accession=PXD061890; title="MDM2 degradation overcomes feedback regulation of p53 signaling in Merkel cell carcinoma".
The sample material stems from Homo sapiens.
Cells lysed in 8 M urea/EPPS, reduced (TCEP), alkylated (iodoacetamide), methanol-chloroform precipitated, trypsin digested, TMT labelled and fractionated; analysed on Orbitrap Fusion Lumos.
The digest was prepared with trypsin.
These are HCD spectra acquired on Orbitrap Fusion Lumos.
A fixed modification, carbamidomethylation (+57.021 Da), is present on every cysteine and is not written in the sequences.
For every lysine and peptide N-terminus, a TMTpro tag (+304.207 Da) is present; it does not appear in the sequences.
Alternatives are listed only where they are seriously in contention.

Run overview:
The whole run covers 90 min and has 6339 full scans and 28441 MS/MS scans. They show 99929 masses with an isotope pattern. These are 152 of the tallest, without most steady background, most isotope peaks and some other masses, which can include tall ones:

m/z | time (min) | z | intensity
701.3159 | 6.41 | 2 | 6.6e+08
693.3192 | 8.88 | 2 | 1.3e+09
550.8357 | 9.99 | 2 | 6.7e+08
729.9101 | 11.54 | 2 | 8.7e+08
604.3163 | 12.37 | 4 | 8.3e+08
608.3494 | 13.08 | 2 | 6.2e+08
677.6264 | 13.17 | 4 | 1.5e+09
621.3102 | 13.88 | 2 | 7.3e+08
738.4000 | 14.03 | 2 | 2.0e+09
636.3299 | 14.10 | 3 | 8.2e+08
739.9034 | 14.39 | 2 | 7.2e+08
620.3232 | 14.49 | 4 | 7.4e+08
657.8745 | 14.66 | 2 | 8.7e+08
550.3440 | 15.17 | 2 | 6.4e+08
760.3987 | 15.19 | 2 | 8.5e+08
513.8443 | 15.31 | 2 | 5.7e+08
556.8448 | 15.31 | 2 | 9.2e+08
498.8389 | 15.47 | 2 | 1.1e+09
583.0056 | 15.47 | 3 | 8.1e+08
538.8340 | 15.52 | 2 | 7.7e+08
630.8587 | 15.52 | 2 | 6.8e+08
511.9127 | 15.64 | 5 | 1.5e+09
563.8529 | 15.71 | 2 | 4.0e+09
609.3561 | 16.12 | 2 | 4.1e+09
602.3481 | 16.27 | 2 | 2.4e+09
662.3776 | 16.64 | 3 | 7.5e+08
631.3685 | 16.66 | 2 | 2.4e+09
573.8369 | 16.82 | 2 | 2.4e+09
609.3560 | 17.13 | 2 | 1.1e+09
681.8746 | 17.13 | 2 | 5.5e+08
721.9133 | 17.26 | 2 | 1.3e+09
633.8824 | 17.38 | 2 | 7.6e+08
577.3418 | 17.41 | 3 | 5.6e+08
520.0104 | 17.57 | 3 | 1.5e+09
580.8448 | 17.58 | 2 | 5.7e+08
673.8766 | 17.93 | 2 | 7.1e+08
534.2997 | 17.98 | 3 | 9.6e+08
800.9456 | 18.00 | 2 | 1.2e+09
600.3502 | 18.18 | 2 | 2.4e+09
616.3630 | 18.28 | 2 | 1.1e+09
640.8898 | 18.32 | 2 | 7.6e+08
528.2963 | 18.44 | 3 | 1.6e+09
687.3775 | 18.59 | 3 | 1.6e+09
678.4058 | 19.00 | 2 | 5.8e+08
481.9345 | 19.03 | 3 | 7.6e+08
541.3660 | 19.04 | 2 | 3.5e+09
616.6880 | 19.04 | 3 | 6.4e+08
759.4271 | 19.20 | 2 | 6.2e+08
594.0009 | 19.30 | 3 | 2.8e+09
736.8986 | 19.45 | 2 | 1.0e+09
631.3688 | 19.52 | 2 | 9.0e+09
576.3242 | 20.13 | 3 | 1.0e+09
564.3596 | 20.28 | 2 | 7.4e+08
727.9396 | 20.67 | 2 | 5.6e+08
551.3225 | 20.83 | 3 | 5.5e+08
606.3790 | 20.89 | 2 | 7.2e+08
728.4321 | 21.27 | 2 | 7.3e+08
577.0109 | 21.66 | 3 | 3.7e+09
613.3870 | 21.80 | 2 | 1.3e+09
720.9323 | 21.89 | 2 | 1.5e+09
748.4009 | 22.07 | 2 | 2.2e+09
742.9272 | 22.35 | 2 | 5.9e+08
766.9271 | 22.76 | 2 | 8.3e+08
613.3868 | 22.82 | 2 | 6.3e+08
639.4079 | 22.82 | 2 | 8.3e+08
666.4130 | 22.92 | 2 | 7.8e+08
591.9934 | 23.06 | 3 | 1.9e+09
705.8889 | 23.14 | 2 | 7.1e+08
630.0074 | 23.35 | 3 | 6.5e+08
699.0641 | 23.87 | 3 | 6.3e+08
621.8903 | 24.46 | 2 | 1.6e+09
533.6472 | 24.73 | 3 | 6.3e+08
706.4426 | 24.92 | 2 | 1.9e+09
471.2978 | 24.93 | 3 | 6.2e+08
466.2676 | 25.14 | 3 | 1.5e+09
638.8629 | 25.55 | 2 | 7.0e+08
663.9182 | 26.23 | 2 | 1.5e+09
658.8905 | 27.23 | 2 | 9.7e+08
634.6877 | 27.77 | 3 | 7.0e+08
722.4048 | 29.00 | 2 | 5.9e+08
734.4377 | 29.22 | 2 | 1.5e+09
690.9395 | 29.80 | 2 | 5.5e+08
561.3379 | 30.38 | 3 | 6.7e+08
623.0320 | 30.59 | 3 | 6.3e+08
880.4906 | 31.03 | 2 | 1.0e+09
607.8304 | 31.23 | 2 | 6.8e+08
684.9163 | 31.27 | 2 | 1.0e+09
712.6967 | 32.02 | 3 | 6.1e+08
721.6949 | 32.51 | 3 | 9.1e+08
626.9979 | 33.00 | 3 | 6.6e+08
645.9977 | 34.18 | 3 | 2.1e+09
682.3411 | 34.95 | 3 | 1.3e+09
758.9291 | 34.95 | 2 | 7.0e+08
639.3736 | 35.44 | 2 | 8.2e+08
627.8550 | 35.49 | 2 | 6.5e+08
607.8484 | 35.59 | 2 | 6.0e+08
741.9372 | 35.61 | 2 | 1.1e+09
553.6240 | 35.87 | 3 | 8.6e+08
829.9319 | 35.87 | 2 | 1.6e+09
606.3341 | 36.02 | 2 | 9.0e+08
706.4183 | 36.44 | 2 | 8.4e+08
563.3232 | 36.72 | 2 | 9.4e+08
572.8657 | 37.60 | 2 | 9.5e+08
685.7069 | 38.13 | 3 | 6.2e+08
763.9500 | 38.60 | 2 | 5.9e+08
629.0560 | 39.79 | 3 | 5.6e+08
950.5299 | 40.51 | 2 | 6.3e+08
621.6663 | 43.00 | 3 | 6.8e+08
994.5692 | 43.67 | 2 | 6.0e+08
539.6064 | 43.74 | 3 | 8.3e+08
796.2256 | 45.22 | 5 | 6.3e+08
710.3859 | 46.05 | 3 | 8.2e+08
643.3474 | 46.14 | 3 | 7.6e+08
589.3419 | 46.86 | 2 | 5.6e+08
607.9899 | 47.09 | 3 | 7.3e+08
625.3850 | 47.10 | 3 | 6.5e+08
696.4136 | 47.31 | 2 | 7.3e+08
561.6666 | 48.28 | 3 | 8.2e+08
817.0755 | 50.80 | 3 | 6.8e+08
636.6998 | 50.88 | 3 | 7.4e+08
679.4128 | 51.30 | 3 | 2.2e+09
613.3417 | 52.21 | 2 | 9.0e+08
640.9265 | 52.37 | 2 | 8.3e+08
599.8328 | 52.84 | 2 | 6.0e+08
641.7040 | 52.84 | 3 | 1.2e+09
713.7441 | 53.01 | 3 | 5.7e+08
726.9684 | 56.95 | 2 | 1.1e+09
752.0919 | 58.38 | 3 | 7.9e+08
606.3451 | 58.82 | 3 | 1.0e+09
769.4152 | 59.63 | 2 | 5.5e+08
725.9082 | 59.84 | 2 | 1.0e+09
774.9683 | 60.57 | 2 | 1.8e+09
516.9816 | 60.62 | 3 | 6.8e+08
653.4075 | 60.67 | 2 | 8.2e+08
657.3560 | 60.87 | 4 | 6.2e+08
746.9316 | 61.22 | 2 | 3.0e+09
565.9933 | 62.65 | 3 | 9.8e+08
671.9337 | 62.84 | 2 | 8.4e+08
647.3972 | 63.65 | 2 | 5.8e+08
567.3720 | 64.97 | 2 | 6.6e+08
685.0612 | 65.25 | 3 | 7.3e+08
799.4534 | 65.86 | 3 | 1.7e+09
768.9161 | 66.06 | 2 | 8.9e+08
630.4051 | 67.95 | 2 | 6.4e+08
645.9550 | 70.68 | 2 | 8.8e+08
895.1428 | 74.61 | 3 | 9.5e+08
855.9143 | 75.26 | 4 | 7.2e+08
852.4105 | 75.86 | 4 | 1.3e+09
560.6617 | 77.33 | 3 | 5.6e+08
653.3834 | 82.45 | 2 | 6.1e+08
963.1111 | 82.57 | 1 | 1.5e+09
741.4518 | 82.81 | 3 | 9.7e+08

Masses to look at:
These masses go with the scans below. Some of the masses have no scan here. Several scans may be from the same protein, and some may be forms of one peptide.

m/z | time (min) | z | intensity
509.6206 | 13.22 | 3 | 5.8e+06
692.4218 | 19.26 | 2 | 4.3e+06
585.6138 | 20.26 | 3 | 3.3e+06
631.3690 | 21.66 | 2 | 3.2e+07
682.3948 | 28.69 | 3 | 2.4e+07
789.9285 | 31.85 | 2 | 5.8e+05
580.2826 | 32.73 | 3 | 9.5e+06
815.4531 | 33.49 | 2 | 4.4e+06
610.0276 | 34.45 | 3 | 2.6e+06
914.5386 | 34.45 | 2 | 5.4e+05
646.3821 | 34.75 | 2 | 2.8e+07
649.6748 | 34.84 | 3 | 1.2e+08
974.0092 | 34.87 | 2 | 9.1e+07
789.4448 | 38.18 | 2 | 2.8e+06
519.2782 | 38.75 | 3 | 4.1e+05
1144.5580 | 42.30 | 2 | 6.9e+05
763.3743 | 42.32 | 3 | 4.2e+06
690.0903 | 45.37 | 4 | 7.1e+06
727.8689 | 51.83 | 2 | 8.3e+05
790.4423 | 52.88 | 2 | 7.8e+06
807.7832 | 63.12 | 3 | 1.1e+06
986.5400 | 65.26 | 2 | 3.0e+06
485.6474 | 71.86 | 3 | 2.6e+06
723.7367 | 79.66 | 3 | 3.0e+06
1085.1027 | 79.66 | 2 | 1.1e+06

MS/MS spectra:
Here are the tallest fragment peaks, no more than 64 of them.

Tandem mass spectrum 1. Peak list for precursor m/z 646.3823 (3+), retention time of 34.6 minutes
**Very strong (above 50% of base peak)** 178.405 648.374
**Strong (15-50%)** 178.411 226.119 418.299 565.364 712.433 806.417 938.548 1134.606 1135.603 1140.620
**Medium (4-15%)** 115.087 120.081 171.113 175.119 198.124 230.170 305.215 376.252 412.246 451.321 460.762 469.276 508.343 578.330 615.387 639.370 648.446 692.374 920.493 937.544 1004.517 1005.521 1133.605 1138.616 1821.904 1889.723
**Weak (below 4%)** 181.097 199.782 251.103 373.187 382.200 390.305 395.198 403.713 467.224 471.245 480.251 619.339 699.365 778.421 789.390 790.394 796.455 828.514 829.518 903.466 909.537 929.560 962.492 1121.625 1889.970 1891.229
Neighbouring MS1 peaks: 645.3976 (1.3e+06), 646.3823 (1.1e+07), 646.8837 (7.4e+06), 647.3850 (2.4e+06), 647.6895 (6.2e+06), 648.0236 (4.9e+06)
What it could be: unidentified

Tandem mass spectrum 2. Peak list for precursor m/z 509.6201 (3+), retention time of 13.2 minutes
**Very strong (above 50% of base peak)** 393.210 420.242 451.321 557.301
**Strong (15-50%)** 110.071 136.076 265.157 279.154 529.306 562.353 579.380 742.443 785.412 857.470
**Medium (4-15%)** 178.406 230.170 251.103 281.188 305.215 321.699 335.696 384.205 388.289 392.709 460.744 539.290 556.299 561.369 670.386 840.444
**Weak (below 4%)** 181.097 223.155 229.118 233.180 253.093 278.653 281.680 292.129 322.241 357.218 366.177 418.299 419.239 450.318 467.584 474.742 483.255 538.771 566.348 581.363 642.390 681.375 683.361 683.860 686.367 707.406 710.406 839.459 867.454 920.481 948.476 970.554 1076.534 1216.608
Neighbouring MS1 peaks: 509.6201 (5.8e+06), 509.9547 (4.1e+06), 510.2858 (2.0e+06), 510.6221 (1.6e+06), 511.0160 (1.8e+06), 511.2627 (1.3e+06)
What it could be: {"DHIDYQK": "99%"}
Assignments: 110.071 is immonium H, 136.076 is immonium Y, 229.118 is int(ID), 279.154 is b2++, 281.680 is y2-NH3++, 292.129 is int(YQ), 305.215 is intact tag, 335.696 is b3++, 366.177 is int(HID), 384.205 is b4-H2O++, 393.210 is b4++, 420.242 is b1, 451.321 is y1, 474.742 is b5++, 529.306 is a2, 538.771 is b6++, 539.290 is b2-H2O, 557.301 is b2, 561.369 is y2-H2O, 562.353 is y2-NH3, 579.380 is y2, 642.390 is a3, 670.386 is b3, 742.443 is y3, 785.412 is b4, 839.459 is y4-H2O, 840.444 is y4-NH3, 857.470 is y4, 920.481 is a5, 948.476 is b5, 970.554 is y5, 1076.534 is b6

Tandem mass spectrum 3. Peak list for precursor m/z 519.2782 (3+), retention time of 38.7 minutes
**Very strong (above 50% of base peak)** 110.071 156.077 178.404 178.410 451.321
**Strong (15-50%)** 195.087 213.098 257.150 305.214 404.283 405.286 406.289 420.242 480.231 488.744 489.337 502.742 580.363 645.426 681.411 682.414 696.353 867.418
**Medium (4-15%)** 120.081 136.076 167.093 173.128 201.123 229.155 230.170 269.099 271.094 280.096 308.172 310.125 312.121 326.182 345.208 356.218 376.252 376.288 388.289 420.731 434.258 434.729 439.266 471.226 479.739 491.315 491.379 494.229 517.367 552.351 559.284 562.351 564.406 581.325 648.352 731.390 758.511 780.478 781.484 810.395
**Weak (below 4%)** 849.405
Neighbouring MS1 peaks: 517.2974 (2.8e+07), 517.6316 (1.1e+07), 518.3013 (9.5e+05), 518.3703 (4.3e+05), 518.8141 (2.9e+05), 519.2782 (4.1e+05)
What it could be: {"EFDNGHLLLGH": "99%"}
Assignments: 110.071 is immonium H, 120.081 is immonium F, 156.077 is y1, 195.087 is y2-H2O, 213.098 is y2, 305.214 is intact tag, 308.172 is y3-H2O, 326.182 is y3, 345.208 is y6++, 434.258 is b1, 439.266 is y4, 479.739 is y9-NH3++, 494.229 is b6-NH3++, 502.742 is b6++, 552.351 is y5, 559.284 is b7++, 581.325 is b2, 696.353 is b3, 810.395 is b4, 849.405 is b5-H2O, 867.418 is b5

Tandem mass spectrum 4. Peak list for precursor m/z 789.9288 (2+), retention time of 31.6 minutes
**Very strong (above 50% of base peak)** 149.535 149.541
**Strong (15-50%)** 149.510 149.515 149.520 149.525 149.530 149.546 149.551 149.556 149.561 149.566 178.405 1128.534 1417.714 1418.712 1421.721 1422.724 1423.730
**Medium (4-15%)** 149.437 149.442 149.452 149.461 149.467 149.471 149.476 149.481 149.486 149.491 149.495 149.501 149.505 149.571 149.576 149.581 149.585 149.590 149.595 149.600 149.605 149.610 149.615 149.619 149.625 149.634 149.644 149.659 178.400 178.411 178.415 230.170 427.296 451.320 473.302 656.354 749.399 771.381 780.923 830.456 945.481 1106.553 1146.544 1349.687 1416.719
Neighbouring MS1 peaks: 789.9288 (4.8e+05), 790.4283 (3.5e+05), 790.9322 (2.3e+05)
What it could be: unassigned

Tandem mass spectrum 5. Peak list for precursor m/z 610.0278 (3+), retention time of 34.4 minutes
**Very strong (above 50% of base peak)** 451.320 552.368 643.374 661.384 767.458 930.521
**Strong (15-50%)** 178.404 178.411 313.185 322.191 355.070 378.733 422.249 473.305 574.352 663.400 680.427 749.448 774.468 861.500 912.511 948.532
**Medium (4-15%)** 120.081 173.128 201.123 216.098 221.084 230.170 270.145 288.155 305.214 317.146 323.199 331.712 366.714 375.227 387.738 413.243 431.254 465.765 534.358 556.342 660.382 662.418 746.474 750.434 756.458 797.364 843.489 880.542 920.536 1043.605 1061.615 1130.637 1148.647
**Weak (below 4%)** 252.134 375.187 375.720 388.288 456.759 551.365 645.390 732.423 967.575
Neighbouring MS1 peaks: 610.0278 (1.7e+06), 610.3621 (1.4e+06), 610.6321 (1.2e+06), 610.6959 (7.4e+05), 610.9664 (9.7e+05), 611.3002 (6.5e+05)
What it could be: {"PATSISSISQTK": "99%"}
Assignments: 173.128 is int(SI-CO), 201.123 is int(SI), 216.098 is int(SQ), 270.145 is int(SIS-H2O), 288.155 is int(SIS), 305.214 is intact tag, 317.146 is int(SQT), 331.712 is y3-H2O++, 375.187 is int(SISS), 375.227 is y4-H2O++, 375.720 is y4-NH3++, 451.320 is y1, 473.305 is b2, 534.358 is y2-H2O, 552.368 is y2, 556.342 is b3-H2O, 574.352 is b3, 643.374 is b4-H2O, 661.384 is b4, 662.418 is y3-H2O, 663.400 is y3-NH3, 680.427 is y3, 746.474 is a5, 749.448 is y4-H2O, 750.434 is y4-NH3, 756.458 is b5-H2O, 767.458 is y4, 774.468 is b5, 843.489 is b6-H2O, 861.500 is b6, 880.542 is y5, 920.536 is a7, 930.521 is b7-H2O, 948.532 is b7, 967.575 is y6, 1043.605 is b8-H2O, 1061.615 is b8, 1130.637 is b9-H2O, 1148.647 is b9

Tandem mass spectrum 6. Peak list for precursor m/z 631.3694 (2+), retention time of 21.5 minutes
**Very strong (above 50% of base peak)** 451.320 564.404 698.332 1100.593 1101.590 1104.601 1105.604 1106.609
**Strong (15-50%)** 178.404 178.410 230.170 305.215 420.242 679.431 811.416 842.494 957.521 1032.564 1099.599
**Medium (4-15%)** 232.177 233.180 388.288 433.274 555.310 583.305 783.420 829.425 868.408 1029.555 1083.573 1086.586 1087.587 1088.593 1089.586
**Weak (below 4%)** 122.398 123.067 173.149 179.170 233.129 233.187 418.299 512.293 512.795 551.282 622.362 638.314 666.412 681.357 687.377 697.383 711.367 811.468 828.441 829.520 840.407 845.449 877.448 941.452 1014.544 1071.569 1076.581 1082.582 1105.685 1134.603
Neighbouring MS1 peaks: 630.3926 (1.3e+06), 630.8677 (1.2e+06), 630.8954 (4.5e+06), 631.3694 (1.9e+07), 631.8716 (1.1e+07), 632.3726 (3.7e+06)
What it could be: not identified

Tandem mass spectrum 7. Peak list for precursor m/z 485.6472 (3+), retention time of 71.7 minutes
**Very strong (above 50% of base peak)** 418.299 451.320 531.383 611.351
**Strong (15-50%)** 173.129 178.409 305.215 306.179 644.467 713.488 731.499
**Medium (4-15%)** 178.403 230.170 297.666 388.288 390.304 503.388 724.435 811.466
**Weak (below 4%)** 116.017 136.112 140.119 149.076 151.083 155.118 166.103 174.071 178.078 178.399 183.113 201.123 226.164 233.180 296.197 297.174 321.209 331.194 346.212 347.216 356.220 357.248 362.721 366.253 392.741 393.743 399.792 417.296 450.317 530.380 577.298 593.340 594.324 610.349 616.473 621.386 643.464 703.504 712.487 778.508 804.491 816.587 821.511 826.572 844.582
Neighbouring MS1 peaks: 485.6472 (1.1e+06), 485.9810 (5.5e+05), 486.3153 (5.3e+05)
What it could be: {"LLISLCK": "70%", "LIISLCK": "30%"}
Assignments under the best match: 173.129 is int(IS-CO), 183.113 is int(IS-H2O), 201.123 is int(IS), 226.164 is y1++, 297.666 is y2-NH3++, 305.215 is intact tag, 306.179 is y2++, 362.721 is y3++, 390.304 is a1, 418.299 is b1, 451.320 is y1, 503.388 is a2, 531.383 is b2, 593.340 is y2-H2O, 594.324 is y2-NH3, 611.351 is y2, 616.473 is a3, 644.467 is b3, 703.504 is a4, 713.488 is b4-H2O, 724.435 is y3, 731.499 is b4, 811.466 is y4, 816.587 is a5, 826.572 is b5-H2O, 844.582 is b5

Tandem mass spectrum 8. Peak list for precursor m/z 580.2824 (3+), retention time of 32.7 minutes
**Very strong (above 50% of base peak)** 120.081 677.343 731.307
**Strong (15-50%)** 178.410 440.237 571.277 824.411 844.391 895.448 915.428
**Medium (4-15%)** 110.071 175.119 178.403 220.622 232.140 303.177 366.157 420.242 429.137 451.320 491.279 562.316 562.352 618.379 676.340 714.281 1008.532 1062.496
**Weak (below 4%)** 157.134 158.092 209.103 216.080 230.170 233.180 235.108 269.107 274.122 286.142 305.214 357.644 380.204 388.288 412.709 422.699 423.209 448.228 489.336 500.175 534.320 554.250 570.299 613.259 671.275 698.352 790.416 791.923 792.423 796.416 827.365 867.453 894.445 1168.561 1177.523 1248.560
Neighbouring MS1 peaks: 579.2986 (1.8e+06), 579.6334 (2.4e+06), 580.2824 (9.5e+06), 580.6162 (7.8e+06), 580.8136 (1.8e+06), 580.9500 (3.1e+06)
What it could be: {"DAADFAICMHAGR": "99%"}
Assignments: 110.071 is immonium H, 120.081 is immonium F, 158.092 is y1-NH3, 175.119 is y1, 209.103 is int(HA), 220.622 is y4++, 232.140 is y2, 269.107 is int(MH), 274.122 is int(IC), 286.142 is y5++, 303.177 is y3, 305.214 is intact tag, 357.644 is y6-NH3++, 366.157 is y6++, 420.242 is b1, 422.699 is y7++, 423.209 is y4-NH3, 429.137 is int(CMH), 440.237 is y4, 491.279 is b2, 500.175 is int(CMHA), 534.320 is a3, 554.250 is y5-NH3, 562.316 is b3, 571.277 is y5, 677.343 is b4, 714.281 is y6-NH3, 731.307 is y6, 796.416 is a5, 824.411 is b5, 827.365 is y7-NH3, 844.391 is y7, 867.453 is a6, 895.448 is b6, 915.428 is y8, 1008.532 is b7, 1062.496 is y9, 1168.561 is b8, 1177.523 is y10, 1248.560 is y11

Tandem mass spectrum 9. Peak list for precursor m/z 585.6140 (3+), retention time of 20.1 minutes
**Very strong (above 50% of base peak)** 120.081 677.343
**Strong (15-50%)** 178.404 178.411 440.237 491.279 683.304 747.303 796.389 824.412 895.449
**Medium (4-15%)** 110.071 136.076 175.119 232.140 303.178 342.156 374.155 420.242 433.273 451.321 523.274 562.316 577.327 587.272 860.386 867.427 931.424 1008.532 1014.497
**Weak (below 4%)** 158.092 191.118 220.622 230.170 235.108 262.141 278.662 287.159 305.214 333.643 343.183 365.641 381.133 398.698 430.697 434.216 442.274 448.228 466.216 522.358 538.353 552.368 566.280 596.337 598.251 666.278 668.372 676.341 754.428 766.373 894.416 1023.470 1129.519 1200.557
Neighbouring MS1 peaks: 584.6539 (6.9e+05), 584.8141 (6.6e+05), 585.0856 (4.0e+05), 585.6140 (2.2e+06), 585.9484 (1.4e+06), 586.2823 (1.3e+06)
Against scan 8, this peptide measures about 15.99 Da heavier. The peaks in common include that scan's b5, b6, b7, y1, y2, y3, y4 and y4++. Moved by the same mass, divided by the ion's charge: scan 8's y5 to 587.272, y6 to 747.303, y6++ to 374.155, y7 to 860.386, y7++ to 430.697.
What it could be: {"DAADFAICM(+15.99)HAGR": "99%"}
Assignments: 110.071 is immonium H, 120.081 is immonium F, 158.092 is y1-NH3, 175.119 is y1, 220.622 is y4++, 232.140 is y2, 303.178 is y3, 305.214 is intact tag, 342.156 is y6-CH4SO++, 365.641 is y6-NH3++, 374.155 is y6++, 398.698 is y7-CH4SO++, 420.242 is b1, 430.697 is y7++, 434.216 is y8-CH4SO++, 440.237 is y4, 466.216 is y8++, 491.279 is b2, 523.274 is y5-CH4SO, 562.316 is b3, 587.272 is y5, 677.343 is b4, 683.304 is y6-CH4SO, 747.303 is y6, 796.389 is y7-CH4SO, 824.412 is b5, 860.386 is y7, 867.427 is y8-CH4SO, 895.449 is b6, 931.424 is y8, 1008.532 is b7, 1014.497 is y9-CH4SO, 1129.519 is y10-CH4SO, 1200.557 is y11-CH4SO

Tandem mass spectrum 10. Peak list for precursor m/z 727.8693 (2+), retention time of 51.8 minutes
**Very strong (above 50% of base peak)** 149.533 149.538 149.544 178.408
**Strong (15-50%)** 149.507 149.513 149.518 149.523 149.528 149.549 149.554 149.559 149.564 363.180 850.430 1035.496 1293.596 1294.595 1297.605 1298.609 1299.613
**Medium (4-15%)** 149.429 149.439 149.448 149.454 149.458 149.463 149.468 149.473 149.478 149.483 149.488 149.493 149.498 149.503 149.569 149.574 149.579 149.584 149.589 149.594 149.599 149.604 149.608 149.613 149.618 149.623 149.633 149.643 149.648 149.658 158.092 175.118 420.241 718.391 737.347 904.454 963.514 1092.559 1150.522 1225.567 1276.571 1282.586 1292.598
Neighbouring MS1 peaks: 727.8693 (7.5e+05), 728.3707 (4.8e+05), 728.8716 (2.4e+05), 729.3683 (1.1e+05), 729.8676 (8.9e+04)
What it could be: {"DMGELIEGMR": "90%"}
Assignments: 158.092 is y1-NH3, 175.118 is y1, 363.180 is y3, 420.241 is b1, 718.391 is y6, 737.347 is b4, 850.430 is b5, 904.454 is y8, 963.514 is b6, 1035.496 is y9, 1092.559 is b7

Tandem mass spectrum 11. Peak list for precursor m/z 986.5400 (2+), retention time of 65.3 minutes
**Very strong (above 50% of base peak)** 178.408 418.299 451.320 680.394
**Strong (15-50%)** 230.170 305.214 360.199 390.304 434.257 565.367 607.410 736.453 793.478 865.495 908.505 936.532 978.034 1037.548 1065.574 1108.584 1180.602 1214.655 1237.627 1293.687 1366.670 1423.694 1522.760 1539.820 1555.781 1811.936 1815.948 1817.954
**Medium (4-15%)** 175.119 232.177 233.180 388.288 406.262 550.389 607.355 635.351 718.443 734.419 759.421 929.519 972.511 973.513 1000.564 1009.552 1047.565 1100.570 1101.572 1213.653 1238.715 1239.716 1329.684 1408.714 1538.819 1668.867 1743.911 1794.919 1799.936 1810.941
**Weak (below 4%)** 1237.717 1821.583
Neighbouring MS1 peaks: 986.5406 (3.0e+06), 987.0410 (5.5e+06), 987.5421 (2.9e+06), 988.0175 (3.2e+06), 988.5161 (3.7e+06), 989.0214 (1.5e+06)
What it could be: {"EPLDLGAPISSLDGQR": "90%"}
Assignments: 175.119 is y1, 305.214 is intact tag, 360.199 is y3, 406.262 is a1, 434.257 is b1, 759.421 is b4, 929.519 is b6, 972.511 is y9, 973.513 is y9 13C, 1000.564 is b7, 1100.570 is y11, 1101.572 is y11 13C, 1213.653 is y12, 1538.819 is y15
Likely co-fragmented peptide: IFDIDEAEEGVK (2+, m/z 987.04): 451.320 is y1, 550.389 is y2, 565.367 is b2, 607.410 is y3, 680.394 is b3, 736.453 is y4, 793.478 is b4, 865.495 is y5, 908.505 is b5, 936.532 is y6, 1037.548 is b6, 1065.574 is y7, 1108.584 is b7, 1180.602 is y8, 1237.627 is b8, 1293.687 is y9, 1366.670 is b9, 1408.714 is y10, 1423.694 is b10, 1522.760 is b11, 1555.781 is y11

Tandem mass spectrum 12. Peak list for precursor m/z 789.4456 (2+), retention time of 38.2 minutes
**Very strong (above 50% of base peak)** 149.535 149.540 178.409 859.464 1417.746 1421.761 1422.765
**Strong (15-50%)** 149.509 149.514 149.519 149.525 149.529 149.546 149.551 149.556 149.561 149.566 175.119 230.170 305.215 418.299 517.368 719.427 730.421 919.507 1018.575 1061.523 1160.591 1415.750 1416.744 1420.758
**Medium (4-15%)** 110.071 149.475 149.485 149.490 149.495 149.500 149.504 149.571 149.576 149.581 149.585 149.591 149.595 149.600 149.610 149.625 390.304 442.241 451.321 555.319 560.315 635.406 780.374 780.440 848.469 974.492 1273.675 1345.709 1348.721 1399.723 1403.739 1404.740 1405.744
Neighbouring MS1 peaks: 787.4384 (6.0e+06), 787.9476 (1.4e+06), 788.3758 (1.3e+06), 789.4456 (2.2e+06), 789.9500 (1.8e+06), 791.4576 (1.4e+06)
What it could be: {"LVSDEAVTNGLR": "99%"}
Assignments: 175.119 is y1, 305.215 is intact tag, 390.304 is a1, 418.299 is b1, 442.241 is y4-NH3, 517.368 is b2, 560.315 is y5, 719.427 is b4, 730.421 is y7, 780.440 is precursor-H2O++, 848.469 is b5, 859.464 is y8, 919.507 is b6, 974.492 is y9, 1018.575 is b7, 1061.523 is y10, 1160.591 is y11

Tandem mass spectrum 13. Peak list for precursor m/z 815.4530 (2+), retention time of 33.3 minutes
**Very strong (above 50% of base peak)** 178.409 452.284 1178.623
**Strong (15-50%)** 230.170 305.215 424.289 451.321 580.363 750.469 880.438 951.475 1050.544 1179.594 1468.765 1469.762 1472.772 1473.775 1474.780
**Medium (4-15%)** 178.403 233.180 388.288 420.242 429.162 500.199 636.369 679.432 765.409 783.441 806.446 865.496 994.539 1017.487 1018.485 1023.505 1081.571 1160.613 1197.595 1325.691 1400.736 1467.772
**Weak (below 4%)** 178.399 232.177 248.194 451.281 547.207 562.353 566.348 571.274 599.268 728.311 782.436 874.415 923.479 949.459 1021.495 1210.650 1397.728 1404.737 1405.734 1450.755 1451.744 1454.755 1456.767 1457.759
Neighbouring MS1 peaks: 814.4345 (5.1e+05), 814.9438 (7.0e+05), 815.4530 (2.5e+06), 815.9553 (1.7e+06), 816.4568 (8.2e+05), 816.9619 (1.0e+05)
What it could be: {"FPSEDAVEK": "99%"}
Assignments: 305.215 is intact tag, 424.289 is a1, 429.162 is int(PSED), 451.321 is y1, 452.284 is b1, 500.199 is int(PSEDA), 562.353 is y2-H2O, 580.363 is y2, 599.268 is int(PSEDAV), 636.369 is b3, 679.432 is y3, 750.469 is y4, 765.409 is b4, 806.446 is precursor-H2O++, 865.496 is y5, 880.438 is b5, 923.479 is a6, 951.475 is b6, 994.539 is y6, 1050.544 is b7, 1081.571 is y7, 1160.613 is y8-H2O, 1178.623 is y8, 1179.594 is b8

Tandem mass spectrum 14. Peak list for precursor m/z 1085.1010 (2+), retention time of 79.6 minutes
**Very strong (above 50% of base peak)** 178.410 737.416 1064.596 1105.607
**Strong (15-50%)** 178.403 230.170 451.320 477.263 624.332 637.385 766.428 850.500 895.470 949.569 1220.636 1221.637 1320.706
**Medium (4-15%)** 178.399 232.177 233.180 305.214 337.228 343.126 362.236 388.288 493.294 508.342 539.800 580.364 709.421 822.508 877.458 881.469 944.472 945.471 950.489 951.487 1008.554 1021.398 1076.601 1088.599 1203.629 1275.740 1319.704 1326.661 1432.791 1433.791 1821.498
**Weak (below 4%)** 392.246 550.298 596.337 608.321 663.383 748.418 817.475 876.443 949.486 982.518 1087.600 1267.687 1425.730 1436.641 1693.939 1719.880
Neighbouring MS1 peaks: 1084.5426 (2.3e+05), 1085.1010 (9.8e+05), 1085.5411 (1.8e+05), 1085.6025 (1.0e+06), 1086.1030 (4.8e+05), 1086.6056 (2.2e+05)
What it could be: {"GDFLIVDPIEEGEK": "99%"}
Assignments: 305.214 is intact tag, 362.236 is b1, 451.320 is y1, 477.263 is b2, 580.364 is y2, 596.337 is a3, 624.332 is b3, 637.385 is y3, 709.421 is a4, 737.416 is b4, 748.418 is y4-H2O, 766.428 is y4, 822.508 is a5, 850.500 is b5, 877.458 is y5-H2O, 895.470 is y5, 949.569 is b6, 1008.554 is y6, 1064.596 is b7, 1087.600 is y7-H2O, 1105.607 is y7, 1220.636 is y8, 1221.637 is y8 13C, 1319.704 is y9, 1320.706 is y9 13C, 1432.791 is y10

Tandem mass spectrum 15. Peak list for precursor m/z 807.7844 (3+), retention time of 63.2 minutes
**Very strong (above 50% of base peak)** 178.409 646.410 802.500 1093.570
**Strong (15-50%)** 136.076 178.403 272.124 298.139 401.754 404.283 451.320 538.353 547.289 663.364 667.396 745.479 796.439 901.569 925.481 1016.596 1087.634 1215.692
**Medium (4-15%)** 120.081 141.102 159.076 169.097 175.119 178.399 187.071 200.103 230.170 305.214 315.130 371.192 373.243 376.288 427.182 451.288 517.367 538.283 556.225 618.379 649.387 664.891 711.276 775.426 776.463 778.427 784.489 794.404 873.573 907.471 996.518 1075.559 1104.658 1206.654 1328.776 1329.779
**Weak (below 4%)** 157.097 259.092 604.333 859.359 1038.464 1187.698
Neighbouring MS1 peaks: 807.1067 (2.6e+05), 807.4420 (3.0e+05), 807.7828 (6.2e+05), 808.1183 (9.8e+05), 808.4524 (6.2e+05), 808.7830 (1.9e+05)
What it could be: {"VLEVGVDAQLPAEEESK": "99%"}
Assignments: 141.102 is int(PA-CO), 157.097 is int(VG), 159.076 is int(DA-CO), 169.097 is int(PA), 187.071 is int(DA), 200.103 is int(AQ), 259.092 is int(EE), 272.124 is int(GVD), 298.139 is int(PAE), 305.214 is intact tag, 315.130 is int(DAQ), 371.192 is int(VGVD), 376.288 is a1, 404.283 is b1, 427.182 is int(PAEE), 451.320 is y1, 517.367 is b2, 538.283 is y7-H2O++, 538.353 is y2, 547.289 is y7++, 556.225 is int(PAEEE), 646.410 is b3, 649.387 is y3-H2O, 667.396 is y3, 745.479 is b4, 778.427 is y4-H2O, 784.489 is b5-H2O, 796.439 is y4, 802.500 is b5, 873.573 is a6, 901.569 is b6, 907.471 is y5-H2O, 925.481 is y5, 996.518 is y6, 1016.596 is b7, 1075.559 is y7-H2O, 1087.634 is b8, 1093.570 is y7, 1187.698 is a9, 1206.654 is y8, 1215.692 is b9, 1328.776 is b10, 1329.779 is b10 13C

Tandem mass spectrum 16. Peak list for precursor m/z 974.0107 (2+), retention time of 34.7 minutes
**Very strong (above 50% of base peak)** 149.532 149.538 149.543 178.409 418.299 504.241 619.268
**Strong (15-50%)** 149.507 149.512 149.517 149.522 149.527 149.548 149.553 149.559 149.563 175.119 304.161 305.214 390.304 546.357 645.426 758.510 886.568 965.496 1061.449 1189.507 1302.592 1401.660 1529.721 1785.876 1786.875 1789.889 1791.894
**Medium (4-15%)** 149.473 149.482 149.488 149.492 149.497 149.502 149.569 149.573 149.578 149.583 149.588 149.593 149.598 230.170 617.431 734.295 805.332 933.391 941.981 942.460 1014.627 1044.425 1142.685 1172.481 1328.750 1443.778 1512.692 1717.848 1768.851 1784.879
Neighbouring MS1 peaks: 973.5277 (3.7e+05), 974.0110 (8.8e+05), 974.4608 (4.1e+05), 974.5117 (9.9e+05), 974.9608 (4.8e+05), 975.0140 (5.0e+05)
What it could be: {"IQVLQQQADDAEER": "99%"}
Assignments: 175.119 is y1, 304.161 is y2, 305.214 is intact tag, 390.304 is a1, 418.299 is b1, 504.241 is y4, 546.357 is b2, 617.431 is a3, 619.268 is y5, 645.426 is b3, 734.295 is y6, 758.510 is b4, 805.332 is y7, 886.568 is b5, 933.391 is y8, 965.496 is precursor-NH3++, 1014.627 is b6, 1044.425 is y9-NH3, 1061.449 is y9, 1142.685 is b7, 1172.481 is y10-NH3, 1189.507 is y10, 1302.592 is y11, 1328.750 is b9, 1401.660 is y12, 1443.778 is b10, 1512.692 is y13-NH3, 1529.721 is y13

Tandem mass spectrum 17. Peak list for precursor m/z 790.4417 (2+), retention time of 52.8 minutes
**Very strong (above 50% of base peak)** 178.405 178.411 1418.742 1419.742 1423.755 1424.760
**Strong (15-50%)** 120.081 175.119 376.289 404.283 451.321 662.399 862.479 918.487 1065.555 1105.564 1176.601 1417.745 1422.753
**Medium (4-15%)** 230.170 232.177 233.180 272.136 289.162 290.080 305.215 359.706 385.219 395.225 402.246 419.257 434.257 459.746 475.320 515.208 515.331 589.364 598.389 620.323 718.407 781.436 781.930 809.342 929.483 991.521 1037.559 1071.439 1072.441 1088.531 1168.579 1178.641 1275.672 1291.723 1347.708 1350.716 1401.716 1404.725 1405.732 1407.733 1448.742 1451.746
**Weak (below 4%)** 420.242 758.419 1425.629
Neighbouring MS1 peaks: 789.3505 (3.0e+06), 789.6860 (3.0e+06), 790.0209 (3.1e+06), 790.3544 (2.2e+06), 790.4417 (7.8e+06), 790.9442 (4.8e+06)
What it could be: {"VANEAEFILNR": "99%"}
Assignments: 120.081 is immonium F, 175.119 is y1, 272.136 is y2-NH3, 289.162 is y2, 305.215 is intact tag, 376.289 is a1, 385.219 is y3-NH3, 402.246 is y3, 404.283 is b1, 475.320 is b2, 515.331 is y4, 589.364 is b3, 662.399 is y5, 718.407 is b4, 781.436 is precursor-H2O++, 781.930 is precursor-NH3++, 862.479 is y7, 918.487 is b6, 991.521 is y8, 1037.559 is a7, 1065.555 is b7, 1088.531 is y9-NH3, 1105.564 is y9, 1176.601 is y10, 1178.641 is b8, 1291.723 is b9

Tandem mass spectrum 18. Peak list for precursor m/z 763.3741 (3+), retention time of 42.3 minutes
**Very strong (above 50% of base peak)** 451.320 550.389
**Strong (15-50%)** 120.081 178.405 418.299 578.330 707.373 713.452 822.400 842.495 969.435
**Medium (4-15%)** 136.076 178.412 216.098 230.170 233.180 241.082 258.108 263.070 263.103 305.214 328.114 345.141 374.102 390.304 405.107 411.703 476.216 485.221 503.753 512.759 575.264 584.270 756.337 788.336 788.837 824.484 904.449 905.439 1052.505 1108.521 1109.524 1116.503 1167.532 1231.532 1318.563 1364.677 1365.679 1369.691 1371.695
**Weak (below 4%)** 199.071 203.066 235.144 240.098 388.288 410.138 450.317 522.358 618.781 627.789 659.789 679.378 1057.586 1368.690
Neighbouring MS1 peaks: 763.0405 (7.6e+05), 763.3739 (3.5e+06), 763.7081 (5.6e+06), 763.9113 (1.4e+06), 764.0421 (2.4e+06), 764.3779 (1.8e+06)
What it could be: {"ICEDM(+15.99)FDSQEYVK": "99%"}
Assignments: 120.081 is immonium F, 136.076 is immonium Y, 203.066 is int(DS), 216.098 is int(SQ), 240.098 is int(QE-H2O), 258.108 is int(QE), 263.070 is int(DM(+15.99)), 263.103 is int(FD), 305.214 is intact tag, 345.141 is int(SQE), 390.304 is a1, 405.107 is int(CED), 410.138 is int(DM(+15.99)F), 418.299 is b1, 451.320 is y1, 550.389 is y2, 578.330 is b2, 679.378 is a3, 707.373 is b3, 713.452 is y3, 822.400 is b4, 824.484 is y4-H2O, 842.495 is y4, 905.439 is b5-CH4SO, 969.435 is b5, 1052.505 is b6-CH4SO, 1057.586 is y6, 1116.503 is b6, 1167.532 is b7-CH4SO, 1231.532 is b7, 1318.563 is b8

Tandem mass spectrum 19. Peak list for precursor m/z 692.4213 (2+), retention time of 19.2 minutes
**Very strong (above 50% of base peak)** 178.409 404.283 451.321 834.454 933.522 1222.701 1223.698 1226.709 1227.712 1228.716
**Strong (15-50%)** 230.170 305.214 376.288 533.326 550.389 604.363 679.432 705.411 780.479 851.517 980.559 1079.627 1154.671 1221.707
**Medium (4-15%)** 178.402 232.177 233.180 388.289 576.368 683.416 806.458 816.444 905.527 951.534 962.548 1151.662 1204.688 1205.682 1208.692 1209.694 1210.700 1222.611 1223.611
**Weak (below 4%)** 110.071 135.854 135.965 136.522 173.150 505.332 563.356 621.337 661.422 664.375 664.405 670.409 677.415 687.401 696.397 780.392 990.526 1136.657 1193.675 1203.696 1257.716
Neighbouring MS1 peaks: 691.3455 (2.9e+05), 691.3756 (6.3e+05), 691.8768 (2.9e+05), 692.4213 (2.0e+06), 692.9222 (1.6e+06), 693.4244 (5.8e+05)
What it could be: {"VEATEVK": "99%"}
Assignments: 305.214 is intact tag, 376.288 is a1, 404.283 is b1, 451.321 is y1, 505.332 is a2, 533.326 is b2, 550.389 is y2, 576.368 is a3, 604.363 is b3, 661.422 is y3-H2O, 677.415 is a4, 679.432 is y3, 683.416 is precursor-H2O++, 687.401 is b4-H2O, 705.411 is b4, 780.479 is y4, 806.458 is a5, 816.444 is b5-H2O, 834.454 is b5, 851.517 is y5, 905.527 is a6, 933.522 is b6, 962.548 is y6-H2O, 980.559 is y6

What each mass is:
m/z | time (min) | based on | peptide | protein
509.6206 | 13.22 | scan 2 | DHIDYQK | ZNF451
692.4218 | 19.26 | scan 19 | VEATEVK | NBEA
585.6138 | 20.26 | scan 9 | DAADFAICM(+15.99)HAGR | ZNF451
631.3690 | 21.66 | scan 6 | unknown | -
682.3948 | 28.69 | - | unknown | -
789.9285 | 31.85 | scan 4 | unknown | -
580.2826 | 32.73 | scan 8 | DAADFAICMHAGR | ZNF451
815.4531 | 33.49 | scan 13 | FPSEDAVEK | ZNF451
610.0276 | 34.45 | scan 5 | PATSISSISQTK | NBEA
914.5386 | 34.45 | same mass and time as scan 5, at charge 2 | PATSISSISQTK | NBEA
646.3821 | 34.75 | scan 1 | unknown | -
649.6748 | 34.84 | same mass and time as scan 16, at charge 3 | IQVLQQQADDAEER | TPM3 (or a close relative)
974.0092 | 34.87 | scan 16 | IQVLQQQADDAEER | TPM3 (or a close relative)
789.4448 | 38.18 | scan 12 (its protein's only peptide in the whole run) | LVSDEAVTNGLR | VANGL1 (rests on one peptide)
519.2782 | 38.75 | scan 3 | EFDNGHLLLGH | ZNF451
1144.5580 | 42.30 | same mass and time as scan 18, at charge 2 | ICEDM(+15.99)FDSQEYVK | ZNF451
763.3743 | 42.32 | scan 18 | ICEDM(+15.99)FDSQEYVK | ZNF451
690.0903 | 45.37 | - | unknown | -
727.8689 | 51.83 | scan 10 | DMGELIEGMR | RGS12
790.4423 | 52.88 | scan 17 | VANEAEFILNR | NBEA
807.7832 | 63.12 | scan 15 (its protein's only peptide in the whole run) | VLEVGVDAQLPAEEESK | POU6F1 (rests on one peptide)
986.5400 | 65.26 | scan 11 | EPLDLGAPISSLDGQR | RGS12
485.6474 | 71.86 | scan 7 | LLISLCK (I or L uncertain) | ZNF451 (or a close relative)
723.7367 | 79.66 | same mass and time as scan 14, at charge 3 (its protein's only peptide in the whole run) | GDFLIVDPIEEGEK | EIF1AD (rests on one peptide)
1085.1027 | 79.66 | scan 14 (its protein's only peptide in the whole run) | GDFLIVDPIEEGEK | EIF1AD (rests on one peptide)

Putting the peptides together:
- Scans 2, 3, 7, 8, 9, 13 and 18: 6 peptides of E3 SUMO-protein ligase ZNF451 (ZNF451, Q9Y4E5). These scans cover residues 69-75, 179-189, 303-309, 480-488, 610-622 and 952-964 of its 1061 residues. 1 of the peptides could also come from a close relative.
- Scans 5, 17 and 19: 3 peptides of Neurobeachin (NBEA, Q8NFP9). These scans cover residues 1064-1070, 1728-1739 and 1981-1991 of its 2946 residues.
- Scans 10 and 11: 2 peptides of Regulator of G-protein signaling 12 (RGS12, O14924). These scans cover residues 392-401 and 1083-1098 of its 1447 residues.